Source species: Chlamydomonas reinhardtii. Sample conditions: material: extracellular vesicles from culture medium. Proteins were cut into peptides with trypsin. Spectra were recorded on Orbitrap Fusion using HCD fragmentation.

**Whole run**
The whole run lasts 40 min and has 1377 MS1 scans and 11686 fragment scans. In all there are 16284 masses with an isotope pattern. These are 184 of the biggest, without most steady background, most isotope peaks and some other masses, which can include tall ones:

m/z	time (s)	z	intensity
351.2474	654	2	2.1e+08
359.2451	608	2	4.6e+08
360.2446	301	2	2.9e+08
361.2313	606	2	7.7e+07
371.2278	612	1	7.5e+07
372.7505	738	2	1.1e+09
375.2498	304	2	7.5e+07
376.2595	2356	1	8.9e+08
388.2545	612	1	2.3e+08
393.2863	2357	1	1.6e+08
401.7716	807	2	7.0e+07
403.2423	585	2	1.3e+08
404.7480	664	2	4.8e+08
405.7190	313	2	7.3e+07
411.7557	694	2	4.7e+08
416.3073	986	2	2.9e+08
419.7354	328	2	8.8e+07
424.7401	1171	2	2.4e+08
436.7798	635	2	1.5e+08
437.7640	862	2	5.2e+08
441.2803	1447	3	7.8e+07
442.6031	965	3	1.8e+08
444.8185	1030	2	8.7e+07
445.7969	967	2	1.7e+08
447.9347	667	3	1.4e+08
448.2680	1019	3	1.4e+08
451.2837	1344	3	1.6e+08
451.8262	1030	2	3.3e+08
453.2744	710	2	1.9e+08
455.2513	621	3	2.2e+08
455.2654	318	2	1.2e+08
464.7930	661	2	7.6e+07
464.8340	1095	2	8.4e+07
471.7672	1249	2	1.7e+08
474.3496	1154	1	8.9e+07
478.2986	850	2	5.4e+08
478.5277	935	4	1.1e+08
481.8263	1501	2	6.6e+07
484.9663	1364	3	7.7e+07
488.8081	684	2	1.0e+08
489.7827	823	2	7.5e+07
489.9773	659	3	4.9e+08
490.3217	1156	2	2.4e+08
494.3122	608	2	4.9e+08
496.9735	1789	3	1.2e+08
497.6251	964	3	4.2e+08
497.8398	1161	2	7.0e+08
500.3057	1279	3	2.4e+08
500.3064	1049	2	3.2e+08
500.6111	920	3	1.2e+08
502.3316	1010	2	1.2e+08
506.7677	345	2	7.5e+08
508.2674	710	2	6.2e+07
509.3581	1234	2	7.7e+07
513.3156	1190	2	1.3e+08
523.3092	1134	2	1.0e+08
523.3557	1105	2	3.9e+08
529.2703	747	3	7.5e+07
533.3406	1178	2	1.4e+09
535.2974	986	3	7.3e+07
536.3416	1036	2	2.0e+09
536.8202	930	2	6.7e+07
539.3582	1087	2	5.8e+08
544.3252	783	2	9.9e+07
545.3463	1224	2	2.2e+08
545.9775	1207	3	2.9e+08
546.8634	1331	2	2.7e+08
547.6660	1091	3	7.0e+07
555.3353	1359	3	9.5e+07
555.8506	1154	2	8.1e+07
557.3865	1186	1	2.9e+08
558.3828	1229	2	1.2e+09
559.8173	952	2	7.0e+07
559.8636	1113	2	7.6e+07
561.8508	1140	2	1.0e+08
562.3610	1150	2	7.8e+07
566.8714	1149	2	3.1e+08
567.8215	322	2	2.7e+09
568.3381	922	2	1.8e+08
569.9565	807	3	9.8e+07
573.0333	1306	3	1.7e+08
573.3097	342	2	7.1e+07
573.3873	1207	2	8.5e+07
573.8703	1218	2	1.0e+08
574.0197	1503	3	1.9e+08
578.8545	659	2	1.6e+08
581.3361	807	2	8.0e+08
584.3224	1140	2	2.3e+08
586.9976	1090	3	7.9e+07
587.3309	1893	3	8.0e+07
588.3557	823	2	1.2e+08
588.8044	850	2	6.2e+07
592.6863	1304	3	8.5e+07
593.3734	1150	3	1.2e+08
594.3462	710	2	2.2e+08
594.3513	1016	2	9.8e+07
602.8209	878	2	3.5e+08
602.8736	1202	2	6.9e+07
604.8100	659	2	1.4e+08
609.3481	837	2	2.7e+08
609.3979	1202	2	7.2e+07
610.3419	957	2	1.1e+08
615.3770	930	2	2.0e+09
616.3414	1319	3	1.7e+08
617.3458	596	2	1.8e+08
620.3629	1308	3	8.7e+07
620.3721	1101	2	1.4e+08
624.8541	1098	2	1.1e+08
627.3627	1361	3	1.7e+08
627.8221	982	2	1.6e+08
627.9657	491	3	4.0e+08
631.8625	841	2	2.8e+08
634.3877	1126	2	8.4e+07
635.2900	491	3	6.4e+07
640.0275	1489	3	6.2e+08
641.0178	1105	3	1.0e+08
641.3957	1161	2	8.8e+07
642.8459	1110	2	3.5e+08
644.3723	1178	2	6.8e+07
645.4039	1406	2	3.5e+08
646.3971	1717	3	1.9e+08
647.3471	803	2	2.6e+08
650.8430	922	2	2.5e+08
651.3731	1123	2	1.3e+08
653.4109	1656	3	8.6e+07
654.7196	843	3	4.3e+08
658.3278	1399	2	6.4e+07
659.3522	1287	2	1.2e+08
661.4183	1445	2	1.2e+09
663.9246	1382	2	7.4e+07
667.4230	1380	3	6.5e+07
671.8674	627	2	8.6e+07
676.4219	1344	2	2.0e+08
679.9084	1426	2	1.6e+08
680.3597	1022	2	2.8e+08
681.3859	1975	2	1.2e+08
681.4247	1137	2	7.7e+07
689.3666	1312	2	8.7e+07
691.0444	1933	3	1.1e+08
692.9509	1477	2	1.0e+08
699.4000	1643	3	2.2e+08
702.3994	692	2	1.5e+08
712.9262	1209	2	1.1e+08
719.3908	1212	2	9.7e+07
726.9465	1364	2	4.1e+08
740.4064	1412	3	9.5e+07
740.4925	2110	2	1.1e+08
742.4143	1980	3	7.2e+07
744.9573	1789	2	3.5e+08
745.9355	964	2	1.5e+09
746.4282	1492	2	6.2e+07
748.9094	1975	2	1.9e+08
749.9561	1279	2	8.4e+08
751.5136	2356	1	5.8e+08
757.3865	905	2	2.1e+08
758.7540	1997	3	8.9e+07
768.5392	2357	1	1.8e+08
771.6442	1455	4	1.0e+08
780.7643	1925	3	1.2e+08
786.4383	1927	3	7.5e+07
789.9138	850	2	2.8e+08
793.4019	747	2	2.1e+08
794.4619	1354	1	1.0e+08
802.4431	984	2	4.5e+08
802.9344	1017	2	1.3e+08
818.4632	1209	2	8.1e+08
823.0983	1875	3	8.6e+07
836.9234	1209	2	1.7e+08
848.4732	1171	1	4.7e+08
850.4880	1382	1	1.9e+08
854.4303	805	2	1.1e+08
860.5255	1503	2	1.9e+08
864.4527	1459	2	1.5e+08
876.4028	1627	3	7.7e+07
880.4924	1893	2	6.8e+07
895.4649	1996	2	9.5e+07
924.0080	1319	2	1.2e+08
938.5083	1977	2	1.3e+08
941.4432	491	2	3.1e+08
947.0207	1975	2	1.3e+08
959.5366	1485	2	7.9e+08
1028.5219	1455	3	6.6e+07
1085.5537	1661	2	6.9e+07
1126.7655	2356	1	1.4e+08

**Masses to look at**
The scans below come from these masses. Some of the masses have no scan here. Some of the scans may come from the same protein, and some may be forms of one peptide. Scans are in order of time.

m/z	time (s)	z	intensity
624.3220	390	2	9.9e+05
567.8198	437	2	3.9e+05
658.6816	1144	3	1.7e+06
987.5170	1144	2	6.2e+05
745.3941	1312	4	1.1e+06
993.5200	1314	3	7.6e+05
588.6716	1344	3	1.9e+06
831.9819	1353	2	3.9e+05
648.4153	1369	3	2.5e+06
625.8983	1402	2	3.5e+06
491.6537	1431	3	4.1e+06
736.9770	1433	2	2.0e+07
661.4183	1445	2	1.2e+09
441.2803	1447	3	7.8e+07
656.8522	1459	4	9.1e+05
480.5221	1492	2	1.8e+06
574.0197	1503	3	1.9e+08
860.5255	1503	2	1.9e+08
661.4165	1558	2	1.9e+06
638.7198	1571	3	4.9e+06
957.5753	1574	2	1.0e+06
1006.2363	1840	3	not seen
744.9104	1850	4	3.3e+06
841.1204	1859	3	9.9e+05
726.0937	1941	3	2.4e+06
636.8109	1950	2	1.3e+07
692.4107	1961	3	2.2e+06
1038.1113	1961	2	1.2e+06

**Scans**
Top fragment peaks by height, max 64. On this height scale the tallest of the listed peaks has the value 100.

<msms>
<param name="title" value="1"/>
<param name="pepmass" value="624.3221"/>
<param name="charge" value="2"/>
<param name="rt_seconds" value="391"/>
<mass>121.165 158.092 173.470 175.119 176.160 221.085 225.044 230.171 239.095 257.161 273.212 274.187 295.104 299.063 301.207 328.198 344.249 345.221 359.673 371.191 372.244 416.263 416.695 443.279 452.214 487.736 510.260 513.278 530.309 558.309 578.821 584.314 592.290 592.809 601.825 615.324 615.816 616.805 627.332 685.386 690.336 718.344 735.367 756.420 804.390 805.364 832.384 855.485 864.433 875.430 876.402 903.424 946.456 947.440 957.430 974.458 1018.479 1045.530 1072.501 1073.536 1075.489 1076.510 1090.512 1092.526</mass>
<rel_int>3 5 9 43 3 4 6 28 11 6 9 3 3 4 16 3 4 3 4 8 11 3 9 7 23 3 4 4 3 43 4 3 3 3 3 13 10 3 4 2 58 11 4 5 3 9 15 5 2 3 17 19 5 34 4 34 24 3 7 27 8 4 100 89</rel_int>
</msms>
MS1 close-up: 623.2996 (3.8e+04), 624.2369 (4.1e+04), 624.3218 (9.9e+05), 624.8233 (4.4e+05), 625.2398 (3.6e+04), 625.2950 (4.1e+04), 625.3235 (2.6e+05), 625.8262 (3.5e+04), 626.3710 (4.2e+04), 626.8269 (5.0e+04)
Peak assignments: [(175.119, "y1+"), (274.187, "y2+"), (345.221, "y3+"), (416.263, "y4+"), (530.309, "y5+"), (690.336, "y6+"), (805.364, "y7+"), (876.402, "y8+"), (947.440, "y9+"), (301.207, "b1+"), (372.244, "b2+"), (443.279, "b3+"), (558.309, "b4+"), (718.344, "b5+"), (832.384, "b6+"), (903.424, "b7+"), (974.458, "b8+"), (1073.536, "b9+"), (158.092, "y1-NH3+"), (257.161, "y2-NH3+"), (328.198, "y3-NH3+"), (513.278, "y5-NH3+"), (957.430, "b8-NH3+"), (273.212, "a1+"), (344.249, "a2+"), (804.390, "a6+"), (875.430, "a7+"), (1045.530, "a9+"), (615.324, "p-H2O++"), (615.816, "p-NH3++"), (230.171, "tag ion")]
Proposed peptide: (tmt)-AAADC(cam)NAAVR (99%)
From: Uncharacterized protein (CHLRE_09g392867v5, A0A2K3DCH9)

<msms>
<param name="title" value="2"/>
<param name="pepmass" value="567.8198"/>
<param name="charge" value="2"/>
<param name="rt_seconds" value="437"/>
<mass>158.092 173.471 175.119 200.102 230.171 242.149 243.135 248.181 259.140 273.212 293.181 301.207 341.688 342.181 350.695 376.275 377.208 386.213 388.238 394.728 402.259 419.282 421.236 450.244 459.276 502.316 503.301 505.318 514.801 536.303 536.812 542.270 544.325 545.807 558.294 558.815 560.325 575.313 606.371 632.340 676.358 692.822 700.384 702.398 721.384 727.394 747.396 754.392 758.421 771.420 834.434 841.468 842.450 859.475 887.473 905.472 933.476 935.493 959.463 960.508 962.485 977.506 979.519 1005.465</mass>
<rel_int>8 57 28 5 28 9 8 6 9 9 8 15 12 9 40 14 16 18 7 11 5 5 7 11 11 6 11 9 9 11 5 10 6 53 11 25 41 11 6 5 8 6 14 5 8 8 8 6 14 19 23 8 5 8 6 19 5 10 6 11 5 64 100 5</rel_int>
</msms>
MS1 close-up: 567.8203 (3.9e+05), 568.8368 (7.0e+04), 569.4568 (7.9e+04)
Peak assignments: [(175.119, "y1+"), (377.208, "y3+"), (575.313, "y5+"), (676.358, "y6+"), (747.396, "y7+"), (834.434, "y8+"), (301.207, "b1+"), (388.238, "b2+"), (459.276, "b3+"), (560.325, "b4+"), (758.421, "b6+"), (859.475, "b7+"), (960.508, "b8+"), (158.092, "y1-NH3+"), (259.140, "y2-NH3+"), (558.294, "y5-NH3+"), (841.468, "b7-H2O+"), (273.212, "a1+"), (558.815, "p-H2O++"), (230.171, "tag ion")]
Proposed peptide: (tmt)-ASATPTTTR (99%)
From: Uncharacterized protein (CHLRE_09g392867v5, A0A2K3DCH9)

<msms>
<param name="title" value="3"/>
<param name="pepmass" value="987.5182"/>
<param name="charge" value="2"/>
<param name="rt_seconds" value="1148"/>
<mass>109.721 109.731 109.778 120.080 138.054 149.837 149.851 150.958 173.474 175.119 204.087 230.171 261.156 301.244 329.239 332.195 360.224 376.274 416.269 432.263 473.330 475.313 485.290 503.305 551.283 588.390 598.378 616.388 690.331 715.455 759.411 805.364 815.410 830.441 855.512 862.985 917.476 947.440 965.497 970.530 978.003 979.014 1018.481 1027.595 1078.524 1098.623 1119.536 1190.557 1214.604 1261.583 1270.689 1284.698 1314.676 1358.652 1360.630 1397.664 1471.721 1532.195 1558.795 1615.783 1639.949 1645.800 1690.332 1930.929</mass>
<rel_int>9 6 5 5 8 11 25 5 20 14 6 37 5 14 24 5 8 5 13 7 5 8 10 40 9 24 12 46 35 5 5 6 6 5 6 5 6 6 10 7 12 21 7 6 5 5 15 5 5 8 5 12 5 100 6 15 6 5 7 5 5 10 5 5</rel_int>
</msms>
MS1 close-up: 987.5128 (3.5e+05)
Relative to scan 1, the neutral mass is about 726.39 Da heavier. The peaks in common include scan 1's y1+, y6+, y7+ and y9+. Moved by the same mass: scan 1's b1+ to 1027.595 (b9+ here), b2+ to 1098.623 (b10+ here), b4+ to 1284.698 (b12+ here), b6+ to 1558.795 (b14+ here).
Peak assignments: [(175.119, "y1+"), (690.331, "y6+"), (805.364, "y7+"), (947.440, "y9+"), (1018.481, "y10+"), (1119.536, "y11+"), (1190.557, "y12+"), (1261.583, "y13+"), (1358.652, "y14+"), (1471.721, "y15+"), (1645.800, "y17+"), (329.239, "b1+"), (416.269, "b2+"), (503.305, "b3+"), (616.388, "b4+"), (855.512, "b7+"), (1027.595, "b9+"), (1098.623, "b10+"), (1284.698, "b12+"), (1558.795, "b14+"), (485.290, "b3-H2O+"), (598.378, "b4-H2O+"), (301.244, "a1+"), (475.313, "a3+"), (588.390, "a4+"), (979.014, "p-NH3++"), (230.171, "tag ion")]
Proposed peptide: (tmt)-VSSLPAATAAADC(cam)NAAVR (99%)
From: Uncharacterized protein (CHLRE_09g392867v5, A0A2K3DCH9)

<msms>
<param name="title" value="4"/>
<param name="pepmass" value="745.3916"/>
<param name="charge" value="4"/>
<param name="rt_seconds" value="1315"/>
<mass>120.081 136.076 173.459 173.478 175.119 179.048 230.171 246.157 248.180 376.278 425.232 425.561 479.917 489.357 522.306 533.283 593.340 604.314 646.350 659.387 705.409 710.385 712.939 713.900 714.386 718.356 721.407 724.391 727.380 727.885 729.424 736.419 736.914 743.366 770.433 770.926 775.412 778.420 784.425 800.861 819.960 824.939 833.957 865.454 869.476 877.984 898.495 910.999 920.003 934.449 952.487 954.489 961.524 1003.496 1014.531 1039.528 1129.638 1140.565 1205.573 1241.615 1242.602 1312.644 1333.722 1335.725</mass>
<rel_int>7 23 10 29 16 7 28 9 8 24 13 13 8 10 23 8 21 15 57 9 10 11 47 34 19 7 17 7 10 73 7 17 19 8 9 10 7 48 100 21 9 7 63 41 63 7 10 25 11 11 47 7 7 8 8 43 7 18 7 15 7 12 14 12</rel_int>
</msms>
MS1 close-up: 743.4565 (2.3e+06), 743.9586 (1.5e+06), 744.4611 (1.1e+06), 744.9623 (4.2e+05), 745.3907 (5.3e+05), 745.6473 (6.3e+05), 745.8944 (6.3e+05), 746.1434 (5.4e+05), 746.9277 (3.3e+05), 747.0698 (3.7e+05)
Peak assignments: [(175.119, "y1+"), (246.157, "y2+"), (522.306, "y4+"), (593.340, "y5+"), (721.407, "y6+"), (778.420, "y7+"), (865.454, "y8+"), (952.487, "y9+"), (1039.528, "y10+"), (1140.565, "y11+"), (1241.615, "y12+"), (1312.644, "y13+"), (533.283, "b3+"), (604.314, "b4+"), (718.356, "b5+"), (934.449, "b7+"), (646.350, "b8++"), (727.885, "b9++"), (784.425, "b10++"), (833.957, "b11++"), (869.476, "b12++"), (920.003, "b13++"), (775.412, "b10-H2O++"), (824.939, "b11-H2O++"), (910.999, "b13-H2O++"), (961.524, "b14-H2O++"), (136.076, "imm Y"), (230.171, "tag ion")]
Proposed peptide: (tmt)-TDSANTDK(tmt)YLVATTSSSGQAYIAR (99%)
From: Uncharacterized protein (CHLRE_09g392867v5, A0A2K3DCH9)

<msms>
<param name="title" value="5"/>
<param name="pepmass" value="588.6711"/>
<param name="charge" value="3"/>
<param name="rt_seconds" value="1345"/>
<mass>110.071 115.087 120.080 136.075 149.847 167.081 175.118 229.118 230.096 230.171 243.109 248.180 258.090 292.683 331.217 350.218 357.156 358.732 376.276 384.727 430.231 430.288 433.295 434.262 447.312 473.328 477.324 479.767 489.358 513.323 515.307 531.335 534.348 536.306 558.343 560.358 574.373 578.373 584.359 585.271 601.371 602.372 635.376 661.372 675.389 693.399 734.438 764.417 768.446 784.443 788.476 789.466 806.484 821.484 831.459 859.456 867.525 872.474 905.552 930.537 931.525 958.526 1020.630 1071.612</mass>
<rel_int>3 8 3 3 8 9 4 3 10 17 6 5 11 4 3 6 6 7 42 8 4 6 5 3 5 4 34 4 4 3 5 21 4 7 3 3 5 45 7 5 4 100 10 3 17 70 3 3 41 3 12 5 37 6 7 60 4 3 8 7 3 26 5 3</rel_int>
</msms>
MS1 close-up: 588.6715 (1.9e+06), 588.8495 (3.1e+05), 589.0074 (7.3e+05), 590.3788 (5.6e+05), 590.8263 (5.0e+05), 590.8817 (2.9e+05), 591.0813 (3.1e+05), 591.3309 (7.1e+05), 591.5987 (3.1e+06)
Peak assignments: [(376.276, "y1+"), (477.324, "y2+"), (578.373, "y3+"), (693.399, "y4+"), (806.484, "y5+"), (905.552, "y6+"), (331.217, "b1+"), (430.288, "b2+"), (531.335, "b3+"), (602.372, "b4+"), (859.456, "b6+"), (958.526, "b7+"), (1071.612, "b8+"), (560.358, "y3-H2O+"), (675.389, "y4-H2O+"), (788.476, "y5-H2O+"), (513.323, "b3-H2O+"), (584.359, "b4-H2O+"), (831.459, "a6+"), (229.118, "int LD"), (230.096, "int PC(cam)-CO"), (258.090, "int PC(cam)"), (585.271, "int PC(cam)VLD"), (230.171, "tag ion")]
Proposed peptide: (tmt)-TVTAPC(cam)VLDTTK(tmt) (99%)
From: Uncharacterized protein (CHLRE_09g392867v5, A0A2K3DCH9)

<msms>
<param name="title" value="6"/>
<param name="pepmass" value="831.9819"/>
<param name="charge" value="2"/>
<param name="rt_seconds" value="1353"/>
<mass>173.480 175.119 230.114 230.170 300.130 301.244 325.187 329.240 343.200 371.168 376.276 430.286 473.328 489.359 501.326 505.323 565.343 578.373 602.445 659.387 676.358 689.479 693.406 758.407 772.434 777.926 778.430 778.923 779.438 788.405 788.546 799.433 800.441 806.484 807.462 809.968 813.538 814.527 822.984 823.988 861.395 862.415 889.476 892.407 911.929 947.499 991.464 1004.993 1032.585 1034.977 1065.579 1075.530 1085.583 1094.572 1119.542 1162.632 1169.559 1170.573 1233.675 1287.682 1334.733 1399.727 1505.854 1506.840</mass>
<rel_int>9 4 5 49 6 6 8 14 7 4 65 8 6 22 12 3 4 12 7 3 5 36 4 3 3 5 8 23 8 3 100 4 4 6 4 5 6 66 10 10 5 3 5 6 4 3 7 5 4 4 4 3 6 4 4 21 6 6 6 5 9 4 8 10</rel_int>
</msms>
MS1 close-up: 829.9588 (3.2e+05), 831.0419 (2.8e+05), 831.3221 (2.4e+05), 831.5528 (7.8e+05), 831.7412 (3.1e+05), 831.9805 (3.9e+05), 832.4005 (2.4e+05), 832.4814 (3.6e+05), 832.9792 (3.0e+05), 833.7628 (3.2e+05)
Against scan 5, the neutral mass is about 101.04 Da lighter. The peaks in common include scan 5's y1+, y3+, y4+ and y5+. Moved by the same mass: that scan's b2+ to 329.240 (b1+ here), b3+ to 430.286 (b2+ here), b4+ to 501.326 (b3+ here), b6+ to 758.407 (b5+ here).
Peak assignments: [(376.276, "y1+"), (578.373, "y3+"), (693.406, "y4+"), (806.484, "y5+"), (1065.579, "y7+"), (1162.632, "y8+"), (1233.675, "y9+"), (1334.733, "y10+"), (329.240, "b1+"), (430.286, "b2+"), (501.326, "b3+"), (758.407, "b5+"), (1085.583, "b8+"), (1287.682, "b10+"), (301.244, "a1+"), (473.328, "a3+"), (822.984, "p-H2O++"), (230.170, "tag ion")]
Proposed peptide: (tmt)-VTAPC(cam)VLDTTK(tmt) (99%)
From: Uncharacterized protein (CHLRE_09g392867v5, A0A2K3DCH9)

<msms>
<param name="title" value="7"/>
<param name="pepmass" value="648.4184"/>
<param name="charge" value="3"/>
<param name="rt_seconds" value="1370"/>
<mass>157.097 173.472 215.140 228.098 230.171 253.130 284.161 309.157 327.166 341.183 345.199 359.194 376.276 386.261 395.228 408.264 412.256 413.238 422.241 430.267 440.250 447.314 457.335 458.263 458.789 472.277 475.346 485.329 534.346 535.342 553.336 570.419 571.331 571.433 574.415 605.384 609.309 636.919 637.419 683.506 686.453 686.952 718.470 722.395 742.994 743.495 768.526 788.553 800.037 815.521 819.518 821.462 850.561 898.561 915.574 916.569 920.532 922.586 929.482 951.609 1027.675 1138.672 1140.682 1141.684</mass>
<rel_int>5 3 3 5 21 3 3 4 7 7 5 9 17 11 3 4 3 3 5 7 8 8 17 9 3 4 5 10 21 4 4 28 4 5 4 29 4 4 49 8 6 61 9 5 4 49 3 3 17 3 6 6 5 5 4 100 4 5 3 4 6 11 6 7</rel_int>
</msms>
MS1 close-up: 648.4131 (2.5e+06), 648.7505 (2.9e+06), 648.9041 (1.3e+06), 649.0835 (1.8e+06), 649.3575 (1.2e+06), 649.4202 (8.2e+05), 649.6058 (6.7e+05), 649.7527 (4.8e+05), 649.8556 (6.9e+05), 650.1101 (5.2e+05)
Peak assignments: [(376.276, "y1+"), (447.314, "y2+"), (534.346, "y3+"), (605.384, "y4+"), (718.470, "y5+"), (819.518, "y6+"), (916.569, "y7+"), (458.789, "y7++"), (637.419, "y8++"), (686.952, "y9++"), (743.495, "y10++"), (800.037, "y11++"), (850.561, "y12++"), (922.586, "y14++"), (157.097, "b2+"), (458.263, "b5+"), (1027.675, "b8+"), (898.561, "y7-H2O+"), (327.166, "b4-H2O+"), (440.250, "b5-H2O+"), (553.336, "b6-H2O+"), (430.267, "a5+"), (215.140, "int TL"), (359.194, "int GSTL"), (457.335, "int VK(tmt)"), (570.419, "int IVK(tmt)"), (683.506, "int LIVK(tmt)"), (230.171, "tag ion")]
Proposed peptide: VGSTLIVK(tmt)PTIASAK(tmt) (99%)
From: Uncharacterized protein (CHLRE_09g392867v5, A0A2K3DCH9)

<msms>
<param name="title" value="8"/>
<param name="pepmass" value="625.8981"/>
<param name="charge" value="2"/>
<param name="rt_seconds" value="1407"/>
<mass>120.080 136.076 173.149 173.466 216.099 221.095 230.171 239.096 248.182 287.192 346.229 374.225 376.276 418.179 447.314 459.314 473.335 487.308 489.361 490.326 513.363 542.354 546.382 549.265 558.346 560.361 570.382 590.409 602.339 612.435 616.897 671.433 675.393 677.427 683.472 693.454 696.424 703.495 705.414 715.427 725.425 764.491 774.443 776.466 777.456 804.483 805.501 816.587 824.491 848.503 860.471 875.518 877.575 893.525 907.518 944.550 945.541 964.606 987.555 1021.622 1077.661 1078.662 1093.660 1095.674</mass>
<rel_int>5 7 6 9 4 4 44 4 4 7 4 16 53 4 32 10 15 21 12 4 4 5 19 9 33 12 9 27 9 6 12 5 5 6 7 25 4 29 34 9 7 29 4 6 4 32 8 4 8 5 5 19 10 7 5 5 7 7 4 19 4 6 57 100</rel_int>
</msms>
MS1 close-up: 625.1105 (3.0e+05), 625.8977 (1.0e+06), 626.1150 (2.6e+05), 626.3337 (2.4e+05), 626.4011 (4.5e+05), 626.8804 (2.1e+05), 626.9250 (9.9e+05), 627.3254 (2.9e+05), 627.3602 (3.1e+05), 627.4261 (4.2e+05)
Peak assignments: [(376.276, "y1+"), (447.314, "y2+"), (546.382, "y3+"), (693.454, "y4+"), (764.491, "y5+"), (877.575, "y6+"), (964.606, "y7+"), (287.192, "b1+"), (374.225, "b2+"), (487.308, "b3+"), (558.346, "b4+"), (705.414, "b5+"), (804.483, "b6+"), (875.518, "b7+"), (346.229, "a2+"), (459.314, "a3+"), (616.897, "p-H2O++"), (120.080, "imm F"), (230.171, "tag ion")]
Proposed peptide: (tmt)-GSLAFVAK(tmt) (99%)
From: Uncharacterized protein (CHLRE_09g392867v5, A0A2K3DCH9)

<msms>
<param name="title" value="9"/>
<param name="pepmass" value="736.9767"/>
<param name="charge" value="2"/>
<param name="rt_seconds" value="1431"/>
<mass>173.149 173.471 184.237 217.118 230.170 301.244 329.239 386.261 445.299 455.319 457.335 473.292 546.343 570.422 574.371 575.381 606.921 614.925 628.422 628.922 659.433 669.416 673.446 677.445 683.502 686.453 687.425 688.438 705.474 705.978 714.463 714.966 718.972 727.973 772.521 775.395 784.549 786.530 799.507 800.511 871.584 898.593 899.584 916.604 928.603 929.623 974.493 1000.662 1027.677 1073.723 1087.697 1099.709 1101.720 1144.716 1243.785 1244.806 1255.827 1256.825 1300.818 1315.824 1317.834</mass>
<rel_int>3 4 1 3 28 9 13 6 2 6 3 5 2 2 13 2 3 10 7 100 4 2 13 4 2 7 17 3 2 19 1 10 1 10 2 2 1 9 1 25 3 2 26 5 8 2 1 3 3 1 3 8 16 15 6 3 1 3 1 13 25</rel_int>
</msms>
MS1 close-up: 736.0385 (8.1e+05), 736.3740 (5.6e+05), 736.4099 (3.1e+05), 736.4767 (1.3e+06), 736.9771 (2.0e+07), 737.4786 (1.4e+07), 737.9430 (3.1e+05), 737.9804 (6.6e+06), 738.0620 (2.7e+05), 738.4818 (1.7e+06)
Peak assignments: [(217.118, "y2+"), (673.446, "y4+"), (786.530, "y5+"), (1000.662, "y7+"), (1087.697, "y8+"), (1144.716, "y9+"), (329.239, "b1+"), (386.261, "b2+"), (473.292, "b3+"), (687.425, "b5+"), (800.511, "b6+"), (899.584, "b7+"), (628.922, "b8++"), (677.445, "b9++"), (669.416, "b5-H2O+"), (301.244, "a1+"), (445.299, "a3+"), (659.433, "a5+"), (871.584, "a7+"), (727.973, "p-H2O++"), (455.319, "int K(tmt)P"), (457.335, "int VK(tmt)"), (570.422, "int IVK(tmt)"), (683.502, "int LIVK(tmt)"), (230.170, "tag ion")]
Proposed peptide: (tmt)-VGSTLIVK(tmt)PT (99%)
From: Uncharacterized protein (CHLRE_09g392867v5, A0A2K3DCH9)

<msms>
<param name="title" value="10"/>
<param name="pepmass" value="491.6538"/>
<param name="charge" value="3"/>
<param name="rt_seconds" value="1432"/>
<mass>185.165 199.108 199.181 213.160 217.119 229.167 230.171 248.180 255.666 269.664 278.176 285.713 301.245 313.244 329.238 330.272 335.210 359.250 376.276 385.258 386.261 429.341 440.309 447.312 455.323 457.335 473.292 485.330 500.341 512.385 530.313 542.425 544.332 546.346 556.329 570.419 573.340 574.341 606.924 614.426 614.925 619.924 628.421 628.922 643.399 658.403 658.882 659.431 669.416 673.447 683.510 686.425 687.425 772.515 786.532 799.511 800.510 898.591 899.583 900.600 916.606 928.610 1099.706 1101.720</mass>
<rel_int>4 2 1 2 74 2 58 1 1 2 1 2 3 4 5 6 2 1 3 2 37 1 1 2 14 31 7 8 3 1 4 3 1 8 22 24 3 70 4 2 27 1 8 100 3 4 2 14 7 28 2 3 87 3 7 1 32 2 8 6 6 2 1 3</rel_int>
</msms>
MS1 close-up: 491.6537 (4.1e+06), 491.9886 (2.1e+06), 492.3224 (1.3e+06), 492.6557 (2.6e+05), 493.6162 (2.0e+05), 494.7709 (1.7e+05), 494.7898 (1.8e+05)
Same neutral mass as scan 9, at another charge and at about the same time. Recurring here: that scan's b3+, b5+, b6+, b7+, b8++, y2+, y4+ and y5+.
Peak assignments: [(217.119, "y2+"), (673.447, "y4+"), (786.532, "y5+"), (329.238, "b1+"), (386.261, "b2+"), (473.292, "b3+"), (574.341, "b4+"), (687.425, "b5+"), (800.510, "b6+"), (899.583, "b7+"), (628.922, "b8++"), (199.108, "y2-H2O+"), (385.258, "y5-NH3++"), (556.329, "b4-H2O+"), (669.416, "b5-H2O+"), (301.245, "a1+"), (546.346, "a4+"), (659.431, "a5+"), (772.515, "a6+"), (185.165, "int IV-CO"), (213.160, "int IV"), (429.341, "int VK(tmt)-CO"), (457.335, "int VK(tmt)"), (570.419, "int IVK(tmt)"), (230.171, "tag ion")]
Proposed peptide: (tmt)-VGSTLIVK(tmt)PT (99%)
From: Uncharacterized protein (CHLRE_09g392867v5, A0A2K3DCH9)

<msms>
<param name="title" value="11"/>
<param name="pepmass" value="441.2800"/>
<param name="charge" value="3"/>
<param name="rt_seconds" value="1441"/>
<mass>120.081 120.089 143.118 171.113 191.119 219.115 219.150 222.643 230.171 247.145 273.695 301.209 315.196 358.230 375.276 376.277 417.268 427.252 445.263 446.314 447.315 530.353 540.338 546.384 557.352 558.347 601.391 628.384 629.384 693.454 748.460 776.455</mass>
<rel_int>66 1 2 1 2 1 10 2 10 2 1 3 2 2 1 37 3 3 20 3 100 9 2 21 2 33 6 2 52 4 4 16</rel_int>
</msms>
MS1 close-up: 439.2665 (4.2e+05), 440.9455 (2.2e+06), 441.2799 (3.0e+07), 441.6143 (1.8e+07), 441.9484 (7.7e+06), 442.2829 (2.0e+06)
Compared with scan 8, this peptide measures about 71.04 Da heavier. Recurring here: scan 8's y1+, y2+, y3+ and y4+. Shifted by that mass: that scan's b1+ to 358.230 (b2+ here), b2+ to 445.263 (b3+ here), b3+ to 558.347 (b4+ here), b4+ to 629.384 (b5+ here), b5+ to 776.455 (b6+ here).
Peak assignments: [(376.277, "y1+"), (447.315, "y2+"), (546.384, "y3+"), (273.695, "y3++"), (693.454, "y4+"), (301.209, "b1+"), (358.230, "b2+"), (445.263, "b3+"), (558.347, "b4+"), (629.384, "b5+"), (776.455, "b6+"), (427.252, "b3-H2O+"), (540.338, "b4-H2O+"), (417.268, "a3+"), (530.353, "a4+"), (601.391, "a5+"), (748.460, "a6+"), (143.118, "int VA-CO"), (171.113, "int VA"), (191.119, "int AF-CO"), (219.115, "int AF"), (219.150, "int FV-CO"), (247.145, "int FV"), (120.081, "imm F"), (230.171, "tag ion")]
Proposed peptide: (tmt)-AGSLAFVAK(tmt) (99%)
From: Uncharacterized protein (CHLRE_09g392867v5, A0A2K3DCH9)

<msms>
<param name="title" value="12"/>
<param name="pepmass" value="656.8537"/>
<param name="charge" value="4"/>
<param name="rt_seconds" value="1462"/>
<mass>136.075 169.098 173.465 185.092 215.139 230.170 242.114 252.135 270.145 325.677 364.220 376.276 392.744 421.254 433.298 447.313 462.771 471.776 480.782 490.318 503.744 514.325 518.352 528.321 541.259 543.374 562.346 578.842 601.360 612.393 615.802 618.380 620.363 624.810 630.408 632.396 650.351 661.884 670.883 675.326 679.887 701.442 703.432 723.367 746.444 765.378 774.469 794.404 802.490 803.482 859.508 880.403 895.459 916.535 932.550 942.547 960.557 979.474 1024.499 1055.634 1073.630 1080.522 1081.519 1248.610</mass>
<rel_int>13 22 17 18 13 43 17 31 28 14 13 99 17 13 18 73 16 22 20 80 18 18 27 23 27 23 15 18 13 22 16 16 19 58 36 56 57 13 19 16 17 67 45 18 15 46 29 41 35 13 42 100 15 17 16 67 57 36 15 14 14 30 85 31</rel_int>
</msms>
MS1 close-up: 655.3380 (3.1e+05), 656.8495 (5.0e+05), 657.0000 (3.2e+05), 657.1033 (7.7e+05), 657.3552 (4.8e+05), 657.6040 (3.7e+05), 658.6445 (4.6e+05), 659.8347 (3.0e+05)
Peak assignments: [(376.276, "y1+"), (490.318, "y2+"), (650.351, "y3+"), (325.677, "y3++"), (765.378, "y4+"), (880.403, "y5+"), (979.474, "y6+"), (1080.522, "y7+"), (1248.610, "y9+"), (624.810, "y9++"), (675.326, "y10++"), (543.374, "b3+"), (630.408, "b4+"), (701.442, "b5+"), (802.490, "b6+"), (859.508, "b7+"), (960.557, "b8+"), (615.802, "y9-H2O++"), (612.393, "b4-H2O+"), (942.547, "b8-H2O+"), (1055.634, "b9-H2O+"), (169.098, "int PA"), (215.139, "int TL"), (252.135, "int TPA-H2O"), (270.145, "int TPA"), (230.170, "tag ion")]
Proposed peptide: (tmt)-VTLSATGTITTTPATVDDC(cam)NK(tmt) (99%)
From: Uncharacterized protein (CHLRE_09g392867v5, A0A2K3DCH9)

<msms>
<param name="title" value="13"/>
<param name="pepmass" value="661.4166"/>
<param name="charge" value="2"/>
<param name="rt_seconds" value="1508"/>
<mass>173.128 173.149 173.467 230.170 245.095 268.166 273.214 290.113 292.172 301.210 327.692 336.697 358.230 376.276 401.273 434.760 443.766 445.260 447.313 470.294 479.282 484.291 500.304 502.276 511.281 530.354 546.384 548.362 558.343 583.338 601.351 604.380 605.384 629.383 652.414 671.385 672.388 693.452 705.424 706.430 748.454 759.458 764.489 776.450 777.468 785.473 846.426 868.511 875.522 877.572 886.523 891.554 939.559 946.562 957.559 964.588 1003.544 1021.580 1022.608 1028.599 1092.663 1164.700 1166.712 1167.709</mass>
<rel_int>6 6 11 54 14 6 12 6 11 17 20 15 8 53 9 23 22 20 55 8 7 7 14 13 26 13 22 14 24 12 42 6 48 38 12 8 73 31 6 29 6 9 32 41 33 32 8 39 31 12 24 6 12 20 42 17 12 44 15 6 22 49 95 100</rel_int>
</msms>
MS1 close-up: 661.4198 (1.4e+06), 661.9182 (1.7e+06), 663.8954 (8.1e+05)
Same neutral mass as scan 11, in a different charge state. Recurring here: scan 11's b3+, b4+, b5+, b6+, y1+, y2+, y3+ and y4+.
Peak assignments: [(376.276, "y1+"), (447.313, "y2+"), (546.384, "y3+"), (693.452, "y4+"), (764.489, "y5+"), (877.572, "y6+"), (301.210, "b1+"), (358.230, "b2+"), (445.260, "b3+"), (558.343, "b4+"), (629.383, "b5+"), (776.450, "b6+"), (875.522, "b7+"), (946.562, "b8+"), (273.214, "a1+"), (530.354, "a4+"), (748.454, "a6+"), (652.414, "p-H2O++"), (230.170, "tag ion")]
Proposed peptide: (tmt)-AGSLAFVAK(tmt) (99%)
From: Uncharacterized protein (CHLRE_09g392867v5, A0A2K3DCH9)

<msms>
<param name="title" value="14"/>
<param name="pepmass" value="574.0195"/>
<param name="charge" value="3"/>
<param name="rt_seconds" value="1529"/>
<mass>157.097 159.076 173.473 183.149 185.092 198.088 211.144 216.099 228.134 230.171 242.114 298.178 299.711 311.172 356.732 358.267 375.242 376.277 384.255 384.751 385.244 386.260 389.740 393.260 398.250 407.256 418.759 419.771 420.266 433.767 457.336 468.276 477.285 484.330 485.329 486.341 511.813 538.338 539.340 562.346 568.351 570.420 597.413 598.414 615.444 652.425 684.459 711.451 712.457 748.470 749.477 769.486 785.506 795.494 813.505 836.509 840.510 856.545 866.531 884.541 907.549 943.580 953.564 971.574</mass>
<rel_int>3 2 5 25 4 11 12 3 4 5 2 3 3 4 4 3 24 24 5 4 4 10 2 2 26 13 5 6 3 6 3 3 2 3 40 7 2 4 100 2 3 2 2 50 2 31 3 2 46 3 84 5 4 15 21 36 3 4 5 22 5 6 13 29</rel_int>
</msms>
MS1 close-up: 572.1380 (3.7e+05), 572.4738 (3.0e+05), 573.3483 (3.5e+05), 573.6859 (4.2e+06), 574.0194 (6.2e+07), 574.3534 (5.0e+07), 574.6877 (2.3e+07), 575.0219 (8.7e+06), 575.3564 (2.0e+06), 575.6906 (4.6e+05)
Peak assignments: [(376.277, "y1+"), (539.340, "y2+"), (652.425, "y3+"), (749.477, "y4+"), (375.242, "y4++"), (836.509, "y5+"), (418.759, "y5++"), (907.549, "y6+"), (386.260, "b2+"), (485.329, "b3+"), (598.414, "b4+"), (712.457, "b5+"), (813.505, "b6+"), (884.541, "b7+"), (971.574, "b8+"), (795.494, "b6-H2O+"), (866.531, "b7-H2O+"), (953.564, "b8-H2O+"), (358.267, "a2+"), (457.336, "a3+"), (570.420, "a4+"), (684.459, "a5+"), (785.506, "a6+"), (856.545, "a7+"), (943.580, "a8+"), (157.097, "int SP-CO"), (159.076, "int AS"), (183.149, "int PI-CO"), (185.092, "int SP"), (198.088, "int NT-H2O"), (211.144, "int PI"), (216.099, "int NT"), (228.134, "int LN"), (298.178, "int SPI"), (230.171, "tag ion")]
Proposed peptide: (tmt)-GVVLNTASPIYK(tmt) (99%)
From: Uncharacterized protein (CHLRE_09g392867v5, A0A2K3DCH9)

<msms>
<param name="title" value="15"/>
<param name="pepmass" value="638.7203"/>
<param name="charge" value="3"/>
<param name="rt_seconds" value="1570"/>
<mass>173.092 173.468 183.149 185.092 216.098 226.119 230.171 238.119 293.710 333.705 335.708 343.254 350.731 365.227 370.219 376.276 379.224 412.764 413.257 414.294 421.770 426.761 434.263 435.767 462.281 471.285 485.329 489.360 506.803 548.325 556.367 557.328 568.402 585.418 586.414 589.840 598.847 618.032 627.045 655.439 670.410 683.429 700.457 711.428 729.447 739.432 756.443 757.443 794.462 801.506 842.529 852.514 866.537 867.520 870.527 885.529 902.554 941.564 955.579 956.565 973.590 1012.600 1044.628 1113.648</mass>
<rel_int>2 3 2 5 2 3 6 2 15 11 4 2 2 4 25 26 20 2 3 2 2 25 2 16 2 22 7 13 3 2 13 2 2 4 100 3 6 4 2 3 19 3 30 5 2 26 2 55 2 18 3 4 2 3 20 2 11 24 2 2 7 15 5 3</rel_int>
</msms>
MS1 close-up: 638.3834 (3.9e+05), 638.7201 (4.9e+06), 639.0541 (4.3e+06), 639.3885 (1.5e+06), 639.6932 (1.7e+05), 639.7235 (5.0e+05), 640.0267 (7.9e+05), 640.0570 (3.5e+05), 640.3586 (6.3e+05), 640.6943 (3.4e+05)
Peak assignments: [(376.276, "y1+"), (489.360, "y2+"), (586.414, "y3+"), (293.710, "y3++"), (700.457, "y4+"), (350.731, "y4++"), (801.506, "y5+"), (902.554, "y6+"), (973.590, "y7+"), (1044.628, "y8+"), (343.254, "b1+"), (414.294, "b2+"), (485.329, "b3+"), (556.367, "b4+"), (670.410, "b5+"), (757.443, "b6+"), (870.527, "b7+"), (941.564, "b8+"), (1012.600, "b9+"), (1113.648, "b10+"), (568.402, "y3-H2O+"), (683.429, "y4-NH3+"), (885.529, "y6-NH3+"), (955.579, "y7-H2O+"), (956.565, "y7-NH3+"), (739.432, "b6-H2O+"), (852.514, "b7-H2O+"), (729.447, "a6+"), (842.529, "a7+"), (173.092, "int AT"), (216.098, "int TN"), (230.171, "tag ion")]
Proposed peptide: (tmt)-IAAANSLAATTNPLK(tmt) (99%)
From: Uncharacterized protein (CHLRE_09g392867v5, A0A2K3DCH9)

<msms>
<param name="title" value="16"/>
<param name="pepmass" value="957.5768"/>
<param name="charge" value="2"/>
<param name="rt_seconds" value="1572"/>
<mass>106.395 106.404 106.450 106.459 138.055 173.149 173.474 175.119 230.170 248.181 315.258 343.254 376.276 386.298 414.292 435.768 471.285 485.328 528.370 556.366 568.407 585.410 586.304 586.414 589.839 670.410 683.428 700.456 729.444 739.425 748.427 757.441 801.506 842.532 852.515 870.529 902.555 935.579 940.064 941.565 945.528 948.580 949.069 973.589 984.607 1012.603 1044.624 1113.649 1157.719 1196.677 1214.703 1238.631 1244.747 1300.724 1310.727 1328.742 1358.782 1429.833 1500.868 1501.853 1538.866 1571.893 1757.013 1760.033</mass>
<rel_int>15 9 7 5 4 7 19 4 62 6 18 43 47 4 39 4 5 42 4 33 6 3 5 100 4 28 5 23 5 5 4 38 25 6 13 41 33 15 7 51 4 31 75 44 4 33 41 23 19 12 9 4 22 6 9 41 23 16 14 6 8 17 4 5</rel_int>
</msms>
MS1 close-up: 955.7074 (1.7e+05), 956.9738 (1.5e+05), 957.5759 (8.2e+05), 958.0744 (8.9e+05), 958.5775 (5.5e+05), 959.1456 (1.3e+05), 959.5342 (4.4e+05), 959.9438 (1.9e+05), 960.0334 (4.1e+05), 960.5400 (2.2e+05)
The same neutral mass as scan 15, in a different charge state and at about the same time. The peaks in common include that scan's b10+, y1+, y3+, y4+, y5+, y6+, y7+ and y8+.
Peak assignments: [(376.276, "y1+"), (586.414, "y3+"), (700.456, "y4+"), (801.506, "y5+"), (902.555, "y6+"), (973.589, "y7+"), (1044.624, "y8+"), (1157.719, "y9+"), (1244.747, "y10+"), (1358.782, "y11+"), (1429.833, "y12+"), (1500.868, "y13+"), (1571.893, "y14+"), (343.254, "b1+"), (414.292, "b2+"), (485.328, "b3+"), (556.366, "b4+"), (670.410, "b5+"), (757.441, "b6+"), (870.529, "b7+"), (941.565, "b8+"), (1012.603, "b9+"), (1113.649, "b10+"), (1214.703, "b11+"), (1328.742, "b12+"), (1538.866, "b14+"), (568.407, "y3-H2O+"), (683.428, "y4-NH3+"), (739.425, "b6-H2O+"), (852.515, "b7-H2O+"), (1196.677, "b11-H2O+"), (1310.727, "b12-H2O+"), (315.258, "a1+"), (386.298, "a2+"), (528.370, "a4+"), (729.444, "a6+"), (842.532, "a7+"), (984.607, "a9+"), (948.580, "p-H2O++"), (949.069, "p-NH3++"), (230.170, "tag ion")]
Proposed peptide: (tmt)-IAAANSLAATTNPLK(tmt) (99%)
From: Uncharacterized protein (CHLRE_09g392867v5, A0A2K3DCH9)

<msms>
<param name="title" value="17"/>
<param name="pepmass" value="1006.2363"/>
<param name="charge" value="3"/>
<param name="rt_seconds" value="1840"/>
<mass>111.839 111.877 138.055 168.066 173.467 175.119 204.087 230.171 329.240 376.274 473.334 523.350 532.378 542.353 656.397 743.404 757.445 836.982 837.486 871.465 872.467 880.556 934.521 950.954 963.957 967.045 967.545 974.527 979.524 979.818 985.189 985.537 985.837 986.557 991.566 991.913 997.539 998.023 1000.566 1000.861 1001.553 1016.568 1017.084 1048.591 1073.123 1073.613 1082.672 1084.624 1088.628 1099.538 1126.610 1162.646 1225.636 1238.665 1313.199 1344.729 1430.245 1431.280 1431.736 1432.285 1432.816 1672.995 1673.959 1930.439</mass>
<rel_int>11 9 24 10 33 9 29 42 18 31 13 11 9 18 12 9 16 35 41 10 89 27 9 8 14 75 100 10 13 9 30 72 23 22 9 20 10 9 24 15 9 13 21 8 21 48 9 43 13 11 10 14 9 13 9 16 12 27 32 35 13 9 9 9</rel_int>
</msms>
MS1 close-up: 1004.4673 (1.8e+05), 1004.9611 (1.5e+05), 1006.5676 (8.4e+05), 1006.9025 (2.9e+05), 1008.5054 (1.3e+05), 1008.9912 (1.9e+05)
Peak assignments: [(376.274, "y1+"), (1088.628, "y8+"), (836.982, "y14++"), (967.045, "y16++"), (1016.568, "y17++"), (1073.123, "y18++"), (329.240, "b1+"), (542.353, "b4+"), (656.397, "b6+"), (757.445, "b7+"), (872.467, "b8+"), (985.537, "b9+"), (1084.624, "b10+"), (1344.729, "b12+"), (967.545, "b9-H2O+"), (1126.610, "b21-NH3++"), (1000.566, "p-NH3+++"), (230.171, "tag ion"), (837.486, "y14++ 13C")]
Proposed peptide: (tmt)-VGGVGGTN(deam)LVPYPTATTISPRPFGAK(tmt) (90%)
From: Uncharacterized protein (CHLRE_09g392867v5, A0A2K3DCH9)

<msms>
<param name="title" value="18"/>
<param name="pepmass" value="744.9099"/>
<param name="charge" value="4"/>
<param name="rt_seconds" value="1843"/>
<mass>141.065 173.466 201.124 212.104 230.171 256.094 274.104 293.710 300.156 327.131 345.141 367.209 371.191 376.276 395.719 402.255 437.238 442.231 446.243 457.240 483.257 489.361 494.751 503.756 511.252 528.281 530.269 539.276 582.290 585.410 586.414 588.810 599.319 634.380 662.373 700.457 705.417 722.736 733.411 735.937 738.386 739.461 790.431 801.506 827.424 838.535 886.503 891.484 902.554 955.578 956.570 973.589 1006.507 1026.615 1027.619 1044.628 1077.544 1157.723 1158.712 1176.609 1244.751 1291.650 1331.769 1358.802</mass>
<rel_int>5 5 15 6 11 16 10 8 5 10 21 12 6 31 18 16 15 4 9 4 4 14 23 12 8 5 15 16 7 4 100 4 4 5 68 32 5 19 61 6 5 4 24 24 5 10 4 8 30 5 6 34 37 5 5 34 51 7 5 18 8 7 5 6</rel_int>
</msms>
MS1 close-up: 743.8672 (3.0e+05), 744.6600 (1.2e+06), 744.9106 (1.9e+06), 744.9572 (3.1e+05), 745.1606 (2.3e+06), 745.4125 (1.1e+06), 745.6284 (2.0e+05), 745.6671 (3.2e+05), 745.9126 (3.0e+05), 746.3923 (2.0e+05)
Peak assignments: [(376.276, "y1+"), (489.361, "y2+"), (586.414, "y3+"), (293.710, "y3++"), (700.457, "y4+"), (801.506, "y5+"), (902.554, "y6+"), (973.589, "y7+"), (1044.628, "y8+"), (1244.751, "y10+"), (402.255, "b2+"), (662.373, "b4+"), (733.411, "b5+"), (790.431, "b6+"), (891.484, "b7+"), (1006.507, "b8+"), (1077.544, "b9+"), (1176.609, "b10+"), (1291.650, "b11+"), (955.578, "y7-H2O+"), (956.570, "y7-NH3+"), (1026.615, "y8-H2O+"), (634.380, "a4+"), (705.417, "a5+"), (201.124, "int SL"), (212.104, "int NP"), (256.094, "int GTD-H2O"), (274.104, "int GTD"), (300.156, "int N(deam)IA"), (345.141, "int AGTD"), (371.191, "int N(deam)IAA"), (230.171, "tag ion"), (1027.619, "y8-H2O+ 13C")]
Proposed peptide: (tmt)-ATPYAGTDAVN(deam)IAAANSLAATTNPLK(tmt) selected as M+1 (85%)
From: Uncharacterized protein (CHLRE_09g392867v5, A0A2K3DCH9)

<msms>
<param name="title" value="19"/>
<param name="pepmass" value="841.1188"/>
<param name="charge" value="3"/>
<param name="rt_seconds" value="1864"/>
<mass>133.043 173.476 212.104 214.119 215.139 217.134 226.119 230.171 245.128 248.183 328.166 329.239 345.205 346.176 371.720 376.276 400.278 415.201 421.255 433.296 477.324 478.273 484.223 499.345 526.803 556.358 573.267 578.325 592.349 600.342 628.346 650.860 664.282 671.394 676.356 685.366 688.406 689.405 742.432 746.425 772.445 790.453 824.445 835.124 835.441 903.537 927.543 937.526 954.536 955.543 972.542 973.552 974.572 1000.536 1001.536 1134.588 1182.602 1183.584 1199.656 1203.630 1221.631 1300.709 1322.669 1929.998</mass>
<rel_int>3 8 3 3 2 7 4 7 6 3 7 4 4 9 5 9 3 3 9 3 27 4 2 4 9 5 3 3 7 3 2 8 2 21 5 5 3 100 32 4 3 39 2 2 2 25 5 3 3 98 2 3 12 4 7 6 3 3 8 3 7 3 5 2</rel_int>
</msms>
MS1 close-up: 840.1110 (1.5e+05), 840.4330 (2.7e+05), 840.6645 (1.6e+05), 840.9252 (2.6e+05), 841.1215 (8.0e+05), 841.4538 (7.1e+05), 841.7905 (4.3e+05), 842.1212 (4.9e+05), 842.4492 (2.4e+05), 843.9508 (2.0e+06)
Peak assignments: [(376.276, "y1+"), (477.324, "y2+"), (592.349, "y3+"), (689.405, "y4+"), (345.205, "y4++"), (790.453, "y5+"), (903.537, "y6+"), (974.572, "y7+"), (1221.631, "y9+"), (1322.669, "y10+"), (329.239, "b1+"), (400.278, "b2+"), (556.358, "b4+"), (671.394, "b5+"), (742.432, "b6+"), (955.543, "b8+"), (1199.656, "b10+"), (1300.709, "b11+"), (1929.998, "b17+"), (772.445, "y5-H2O+"), (1203.630, "y9-H2O+"), (937.526, "b8-H2O+"), (927.543, "a8+"), (835.124, "p-H2O+++"), (835.441, "p-NH3+++"), (212.104, "int NP"), (214.119, "int VN"), (215.139, "int LT"), (217.134, "int PF-CO"), (245.128, "int PF"), (328.166, "int PFT-H2O"), (346.176, "int PFT"), (133.043, "imm C(cam)"), (230.171, "tag ion")]
Proposed peptide: (tmt)-VAGVDAVNPFTSC(cam)ALTPDTK(tmt) (99%)
From: Uncharacterized protein (CHLRE_09g392867v5, A0A2K3DCH9)

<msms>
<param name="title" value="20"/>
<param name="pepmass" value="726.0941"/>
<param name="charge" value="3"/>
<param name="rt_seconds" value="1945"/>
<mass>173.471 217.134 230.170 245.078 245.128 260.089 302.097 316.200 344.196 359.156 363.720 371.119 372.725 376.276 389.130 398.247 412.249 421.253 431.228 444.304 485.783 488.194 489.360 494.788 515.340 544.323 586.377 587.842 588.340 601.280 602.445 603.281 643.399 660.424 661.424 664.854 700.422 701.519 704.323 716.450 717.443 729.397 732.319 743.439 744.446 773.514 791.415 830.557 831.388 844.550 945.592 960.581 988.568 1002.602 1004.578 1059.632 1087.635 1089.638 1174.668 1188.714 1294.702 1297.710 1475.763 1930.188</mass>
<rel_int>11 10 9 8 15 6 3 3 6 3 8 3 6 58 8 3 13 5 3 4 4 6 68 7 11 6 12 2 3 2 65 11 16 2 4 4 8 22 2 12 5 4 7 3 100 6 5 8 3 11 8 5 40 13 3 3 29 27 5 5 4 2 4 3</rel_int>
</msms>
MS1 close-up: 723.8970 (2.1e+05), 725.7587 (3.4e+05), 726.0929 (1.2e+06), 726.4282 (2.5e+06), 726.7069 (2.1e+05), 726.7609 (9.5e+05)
Peak assignments: [(376.276, "y1+"), (489.360, "y2+"), (602.445, "y3+"), (701.519, "y4+"), (830.557, "y5+"), (945.592, "y6+"), (1002.602, "y7+"), (1089.638, "y8+"), (1188.714, "y9+"), (444.304, "b2+"), (515.340, "b3+"), (586.377, "b4+"), (643.399, "b5+"), (744.446, "b6+"), (988.568, "b8+"), (1087.635, "b9+"), (1174.668, "b10+"), (1475.763, "b13+"), (716.450, "a6+"), (217.134, "int PF-CO"), (245.078, "int DE"), (245.128, "int PF"), (260.089, "int SGD"), (302.097, "int GDE"), (344.196, "int PFV"), (359.156, "int VSGD"), (389.130, "int SGDE"), (431.228, "int PFVS"), (603.281, "int PFVSGD"), (230.170, "tag ion")]
Proposed peptide: (tmt)-TLAAGTPFVSGDEVLIK(tmt) (99%)
From: Uncharacterized protein (CHLRE_09g392867v5, A0A2K3DCH9)

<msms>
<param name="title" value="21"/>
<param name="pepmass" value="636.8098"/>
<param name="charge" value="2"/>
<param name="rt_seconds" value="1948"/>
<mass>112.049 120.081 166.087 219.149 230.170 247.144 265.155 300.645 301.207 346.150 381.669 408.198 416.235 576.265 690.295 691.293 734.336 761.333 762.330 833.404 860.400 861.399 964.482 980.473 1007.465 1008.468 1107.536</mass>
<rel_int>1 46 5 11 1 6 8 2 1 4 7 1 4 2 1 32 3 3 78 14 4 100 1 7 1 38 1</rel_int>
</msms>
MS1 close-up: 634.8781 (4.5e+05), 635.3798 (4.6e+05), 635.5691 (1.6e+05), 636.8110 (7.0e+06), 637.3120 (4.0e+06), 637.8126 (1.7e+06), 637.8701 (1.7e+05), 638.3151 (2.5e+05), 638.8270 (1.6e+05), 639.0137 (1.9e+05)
Peak assignments: [(166.087, "y1+"), (265.155, "y2+"), (301.207, "b1+"), (416.235, "b2+"), (576.265, "b3+"), (691.293, "b4+"), (762.330, "b5+"), (861.399, "b6+"), (1008.468, "b7+"), (1107.536, "b8+"), (247.144, "y2-H2O+"), (734.336, "a5+"), (833.404, "a6+"), (980.473, "a7+"), (120.081, "imm F"), (230.170, "tag ion")]
Proposed peptide: (tmt)-ADC(cam)DAVFVF (99%)
From: Uncharacterized protein (CHLRE_09g392867v5, A0A2K3DCH9)

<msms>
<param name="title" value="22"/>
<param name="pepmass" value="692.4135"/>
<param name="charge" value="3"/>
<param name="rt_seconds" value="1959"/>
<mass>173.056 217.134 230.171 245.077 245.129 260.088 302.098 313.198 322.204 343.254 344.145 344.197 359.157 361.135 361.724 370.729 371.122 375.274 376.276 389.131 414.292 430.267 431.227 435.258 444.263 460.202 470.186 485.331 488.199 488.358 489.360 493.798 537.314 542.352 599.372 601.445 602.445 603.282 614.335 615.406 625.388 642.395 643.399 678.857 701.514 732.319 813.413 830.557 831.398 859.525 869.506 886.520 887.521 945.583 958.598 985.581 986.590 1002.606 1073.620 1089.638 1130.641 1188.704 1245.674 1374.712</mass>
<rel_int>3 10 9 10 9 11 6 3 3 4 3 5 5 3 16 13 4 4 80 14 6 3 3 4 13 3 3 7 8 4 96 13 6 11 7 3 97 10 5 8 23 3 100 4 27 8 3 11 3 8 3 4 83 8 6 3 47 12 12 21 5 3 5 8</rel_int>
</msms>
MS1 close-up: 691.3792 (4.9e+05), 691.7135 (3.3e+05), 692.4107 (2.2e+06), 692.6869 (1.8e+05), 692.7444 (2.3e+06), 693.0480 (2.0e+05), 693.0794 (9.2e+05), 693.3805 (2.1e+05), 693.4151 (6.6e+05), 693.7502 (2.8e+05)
Compared with scan 20, this peptide measures about 101.04 Da lighter. Recurring here: scan 20's y2+, y3+, y4+, y5+, y6+, y7+, y8+ and y9+. Moved by the same mass: that scan's b2+ to 343.254 (b1+ here), b3+ to 414.292 (b2+ here), b4+ to 485.331 (b3+ here), b5+ to 542.352 (b4+ here), b6+ to 643.399 (b5+ here).
Peak assignments: [(376.276, "y1+"), (489.360, "y2+"), (602.445, "y3+"), (701.514, "y4+"), (830.557, "y5+"), (945.583, "y6+"), (1002.606, "y7+"), (1089.638, "y8+"), (1188.704, "y9+"), (343.254, "b1+"), (414.292, "b2+"), (485.331, "b3+"), (542.352, "b4+"), (643.399, "b5+"), (887.521, "b7+"), (986.590, "b8+"), (1073.620, "b9+"), (1130.641, "b10+"), (1245.674, "b11+"), (1374.712, "b12+"), (985.581, "y7-NH3+"), (625.388, "b5-H2O+"), (869.506, "b7-H2O+"), (615.406, "a5+"), (859.525, "a7+"), (958.598, "a8+"), (173.056, "int GD"), (217.134, "int PF-CO"), (245.077, "int DE"), (245.129, "int PF"), (260.088, "int SGD"), (302.098, "int GDE"), (344.145, "int DEV"), (344.197, "int PFV"), (359.157, "int VSGD"), (389.131, "int SGDE"), (431.227, "int PFVS"), (603.282, "int PFVSGD"), (230.171, "tag ion")]
Proposed peptide: (tmt)-LAAGTPFVSGDEVLIK(tmt) (99%)
From: Uncharacterized protein (CHLRE_09g392867v5, A0A2K3DCH9)

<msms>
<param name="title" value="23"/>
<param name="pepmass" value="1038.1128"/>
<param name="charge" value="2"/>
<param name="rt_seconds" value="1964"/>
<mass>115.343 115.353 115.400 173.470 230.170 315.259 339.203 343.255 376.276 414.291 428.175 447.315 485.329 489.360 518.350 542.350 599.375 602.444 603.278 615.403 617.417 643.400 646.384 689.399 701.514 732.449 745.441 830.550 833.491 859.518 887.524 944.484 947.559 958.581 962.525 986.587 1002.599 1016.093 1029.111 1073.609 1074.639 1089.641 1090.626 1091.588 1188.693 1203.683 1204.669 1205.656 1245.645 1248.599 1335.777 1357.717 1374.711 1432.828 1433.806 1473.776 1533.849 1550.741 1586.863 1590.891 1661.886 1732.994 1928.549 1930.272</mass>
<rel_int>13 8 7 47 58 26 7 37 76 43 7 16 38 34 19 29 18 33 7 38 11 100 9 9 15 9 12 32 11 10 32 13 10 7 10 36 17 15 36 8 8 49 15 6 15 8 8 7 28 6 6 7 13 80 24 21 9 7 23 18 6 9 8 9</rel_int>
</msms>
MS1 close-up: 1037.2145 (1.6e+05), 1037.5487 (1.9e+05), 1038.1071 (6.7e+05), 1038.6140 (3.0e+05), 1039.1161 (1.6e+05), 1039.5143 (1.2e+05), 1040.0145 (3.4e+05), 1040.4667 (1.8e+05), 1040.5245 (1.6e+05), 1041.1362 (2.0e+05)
Same neutral mass as scan 22, at another charge and at about the same time. Shared peaks include that scan's y1+, y2+, y3+, y4+, y5+, y7+, y8+ and y9+.
Peak assignments: [(376.276, "y1+"), (489.360, "y2+"), (602.444, "y3+"), (701.514, "y4+"), (830.550, "y5+"), (1002.599, "y7+"), (1089.641, "y8+"), (1188.693, "y9+"), (1335.777, "y10+"), (1432.828, "y11+"), (1590.891, "y13+"), (343.255, "b1+"), (414.291, "b2+"), (485.329, "b3+"), (542.350, "b4+"), (643.400, "b5+"), (887.524, "b7+"), (986.587, "b8+"), (1073.609, "b9+"), (1374.711, "b12+"), (1473.776, "b13+"), (1586.863, "b14+"), (315.259, "a1+"), (615.403, "a5+"), (859.518, "a7+"), (1029.111, "p-H2O++"), (603.278, "int PFVSGD"), (230.170, "tag ion")]
Proposed peptide: (tmt)-LAAGTPFVSGDEVLIK(tmt) (99%)
From: Uncharacterized protein (CHLRE_09g392867v5, A0A2K3DCH9)

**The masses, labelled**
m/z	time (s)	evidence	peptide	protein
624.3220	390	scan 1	(tmt)-AAADC(cam)NAAVR	Uncharacterized protein (A0A2K3DCH9)
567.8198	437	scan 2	(tmt)-ASATPTTTR	Uncharacterized protein (A0A2K3DCH9)
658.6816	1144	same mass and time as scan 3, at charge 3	(tmt)-VSSLPAATAAADC(cam)NAAVR	Uncharacterized protein (A0A2K3DCH9)
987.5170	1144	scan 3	(tmt)-VSSLPAATAAADC(cam)NAAVR	Uncharacterized protein (A0A2K3DCH9)
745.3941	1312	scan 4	(tmt)-TDSANTDK(tmt)YLVATTSSSGQAYIAR	Uncharacterized protein (A0A2K3DCH9)
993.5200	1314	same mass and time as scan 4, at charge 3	(tmt)-TDSANTDK(tmt)YLVATTSSSGQAYIAR	Uncharacterized protein (A0A2K3DCH9)
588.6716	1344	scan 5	(tmt)-TVTAPC(cam)VLDTTK(tmt)	Uncharacterized protein (A0A2K3DCH9)
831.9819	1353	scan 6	(tmt)-VTAPC(cam)VLDTTK(tmt)	Uncharacterized protein (A0A2K3DCH9)
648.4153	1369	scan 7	VGSTLIVK(tmt)PTIASAK(tmt)	Uncharacterized protein (A0A2K3DCH9)
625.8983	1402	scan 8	(tmt)-GSLAFVAK(tmt)	Uncharacterized protein (A0A2K3DCH9)
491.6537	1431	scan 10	(tmt)-VGSTLIVK(tmt)PT	Uncharacterized protein (A0A2K3DCH9)
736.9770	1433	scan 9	(tmt)-VGSTLIVK(tmt)PT	Uncharacterized protein (A0A2K3DCH9)
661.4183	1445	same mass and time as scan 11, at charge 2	(tmt)-AGSLAFVAK(tmt)	Uncharacterized protein (A0A2K3DCH9)
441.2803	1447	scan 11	(tmt)-AGSLAFVAK(tmt)	Uncharacterized protein (A0A2K3DCH9)
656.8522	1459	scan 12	(tmt)-VTLSATGTITTTPATVDDC(cam)NK(tmt)	Uncharacterized protein (A0A2K3DCH9)
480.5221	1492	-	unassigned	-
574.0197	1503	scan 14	(tmt)-GVVLNTASPIYK(tmt)	Uncharacterized protein (A0A2K3DCH9)
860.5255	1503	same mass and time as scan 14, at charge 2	(tmt)-GVVLNTASPIYK(tmt)	Uncharacterized protein (A0A2K3DCH9)
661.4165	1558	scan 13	(tmt)-AGSLAFVAK(tmt)	Uncharacterized protein (A0A2K3DCH9)
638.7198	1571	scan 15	(tmt)-IAAANSLAATTNPLK(tmt)	Uncharacterized protein (A0A2K3DCH9)
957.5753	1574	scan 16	(tmt)-IAAANSLAATTNPLK(tmt)	Uncharacterized protein (A0A2K3DCH9)
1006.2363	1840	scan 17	(tmt)-VGGVGGTN(deam)LVPYPTATTISPRPFGAK(tmt)	Uncharacterized protein (A0A2K3DCH9)
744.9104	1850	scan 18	(tmt)-ATPYAGTDAVN(deam)IAAANSLAATTNPLK(tmt) selected as M+1	Uncharacterized protein (A0A2K3DCH9)
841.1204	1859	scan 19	(tmt)-VAGVDAVNPFTSC(cam)ALTPDTK(tmt)	Uncharacterized protein (A0A2K3DCH9)
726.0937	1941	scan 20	(tmt)-TLAAGTPFVSGDEVLIK(tmt)	Uncharacterized protein (A0A2K3DCH9)
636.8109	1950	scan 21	(tmt)-ADC(cam)DAVFVF	Uncharacterized protein (A0A2K3DCH9)
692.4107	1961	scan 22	(tmt)-LAAGTPFVSGDEVLIK(tmt)	Uncharacterized protein (A0A2K3DCH9)
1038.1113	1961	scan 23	(tmt)-LAAGTPFVSGDEVLIK(tmt)	Uncharacterized protein (A0A2K3DCH9)

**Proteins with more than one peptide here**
- Scans 1, 2, 3, 4, 5, 6, 7, 8, 9, 10, 11, 12, 13, 14, 15, 16, 17, 18, 19, 20, 21, 22 and 23: 19 peptides of Uncharacterized protein (CHLRE_09g392867v5, A0A2K3DCH9). These scans cover residues 3005-3025, 3055-3089, 3145-3156, 3196-3210, 3299-3322, 3368-3376, 3396-3412, 3466-3474, 3526-3551, 3567-3584 and 3588-3619 of its 4389 residues.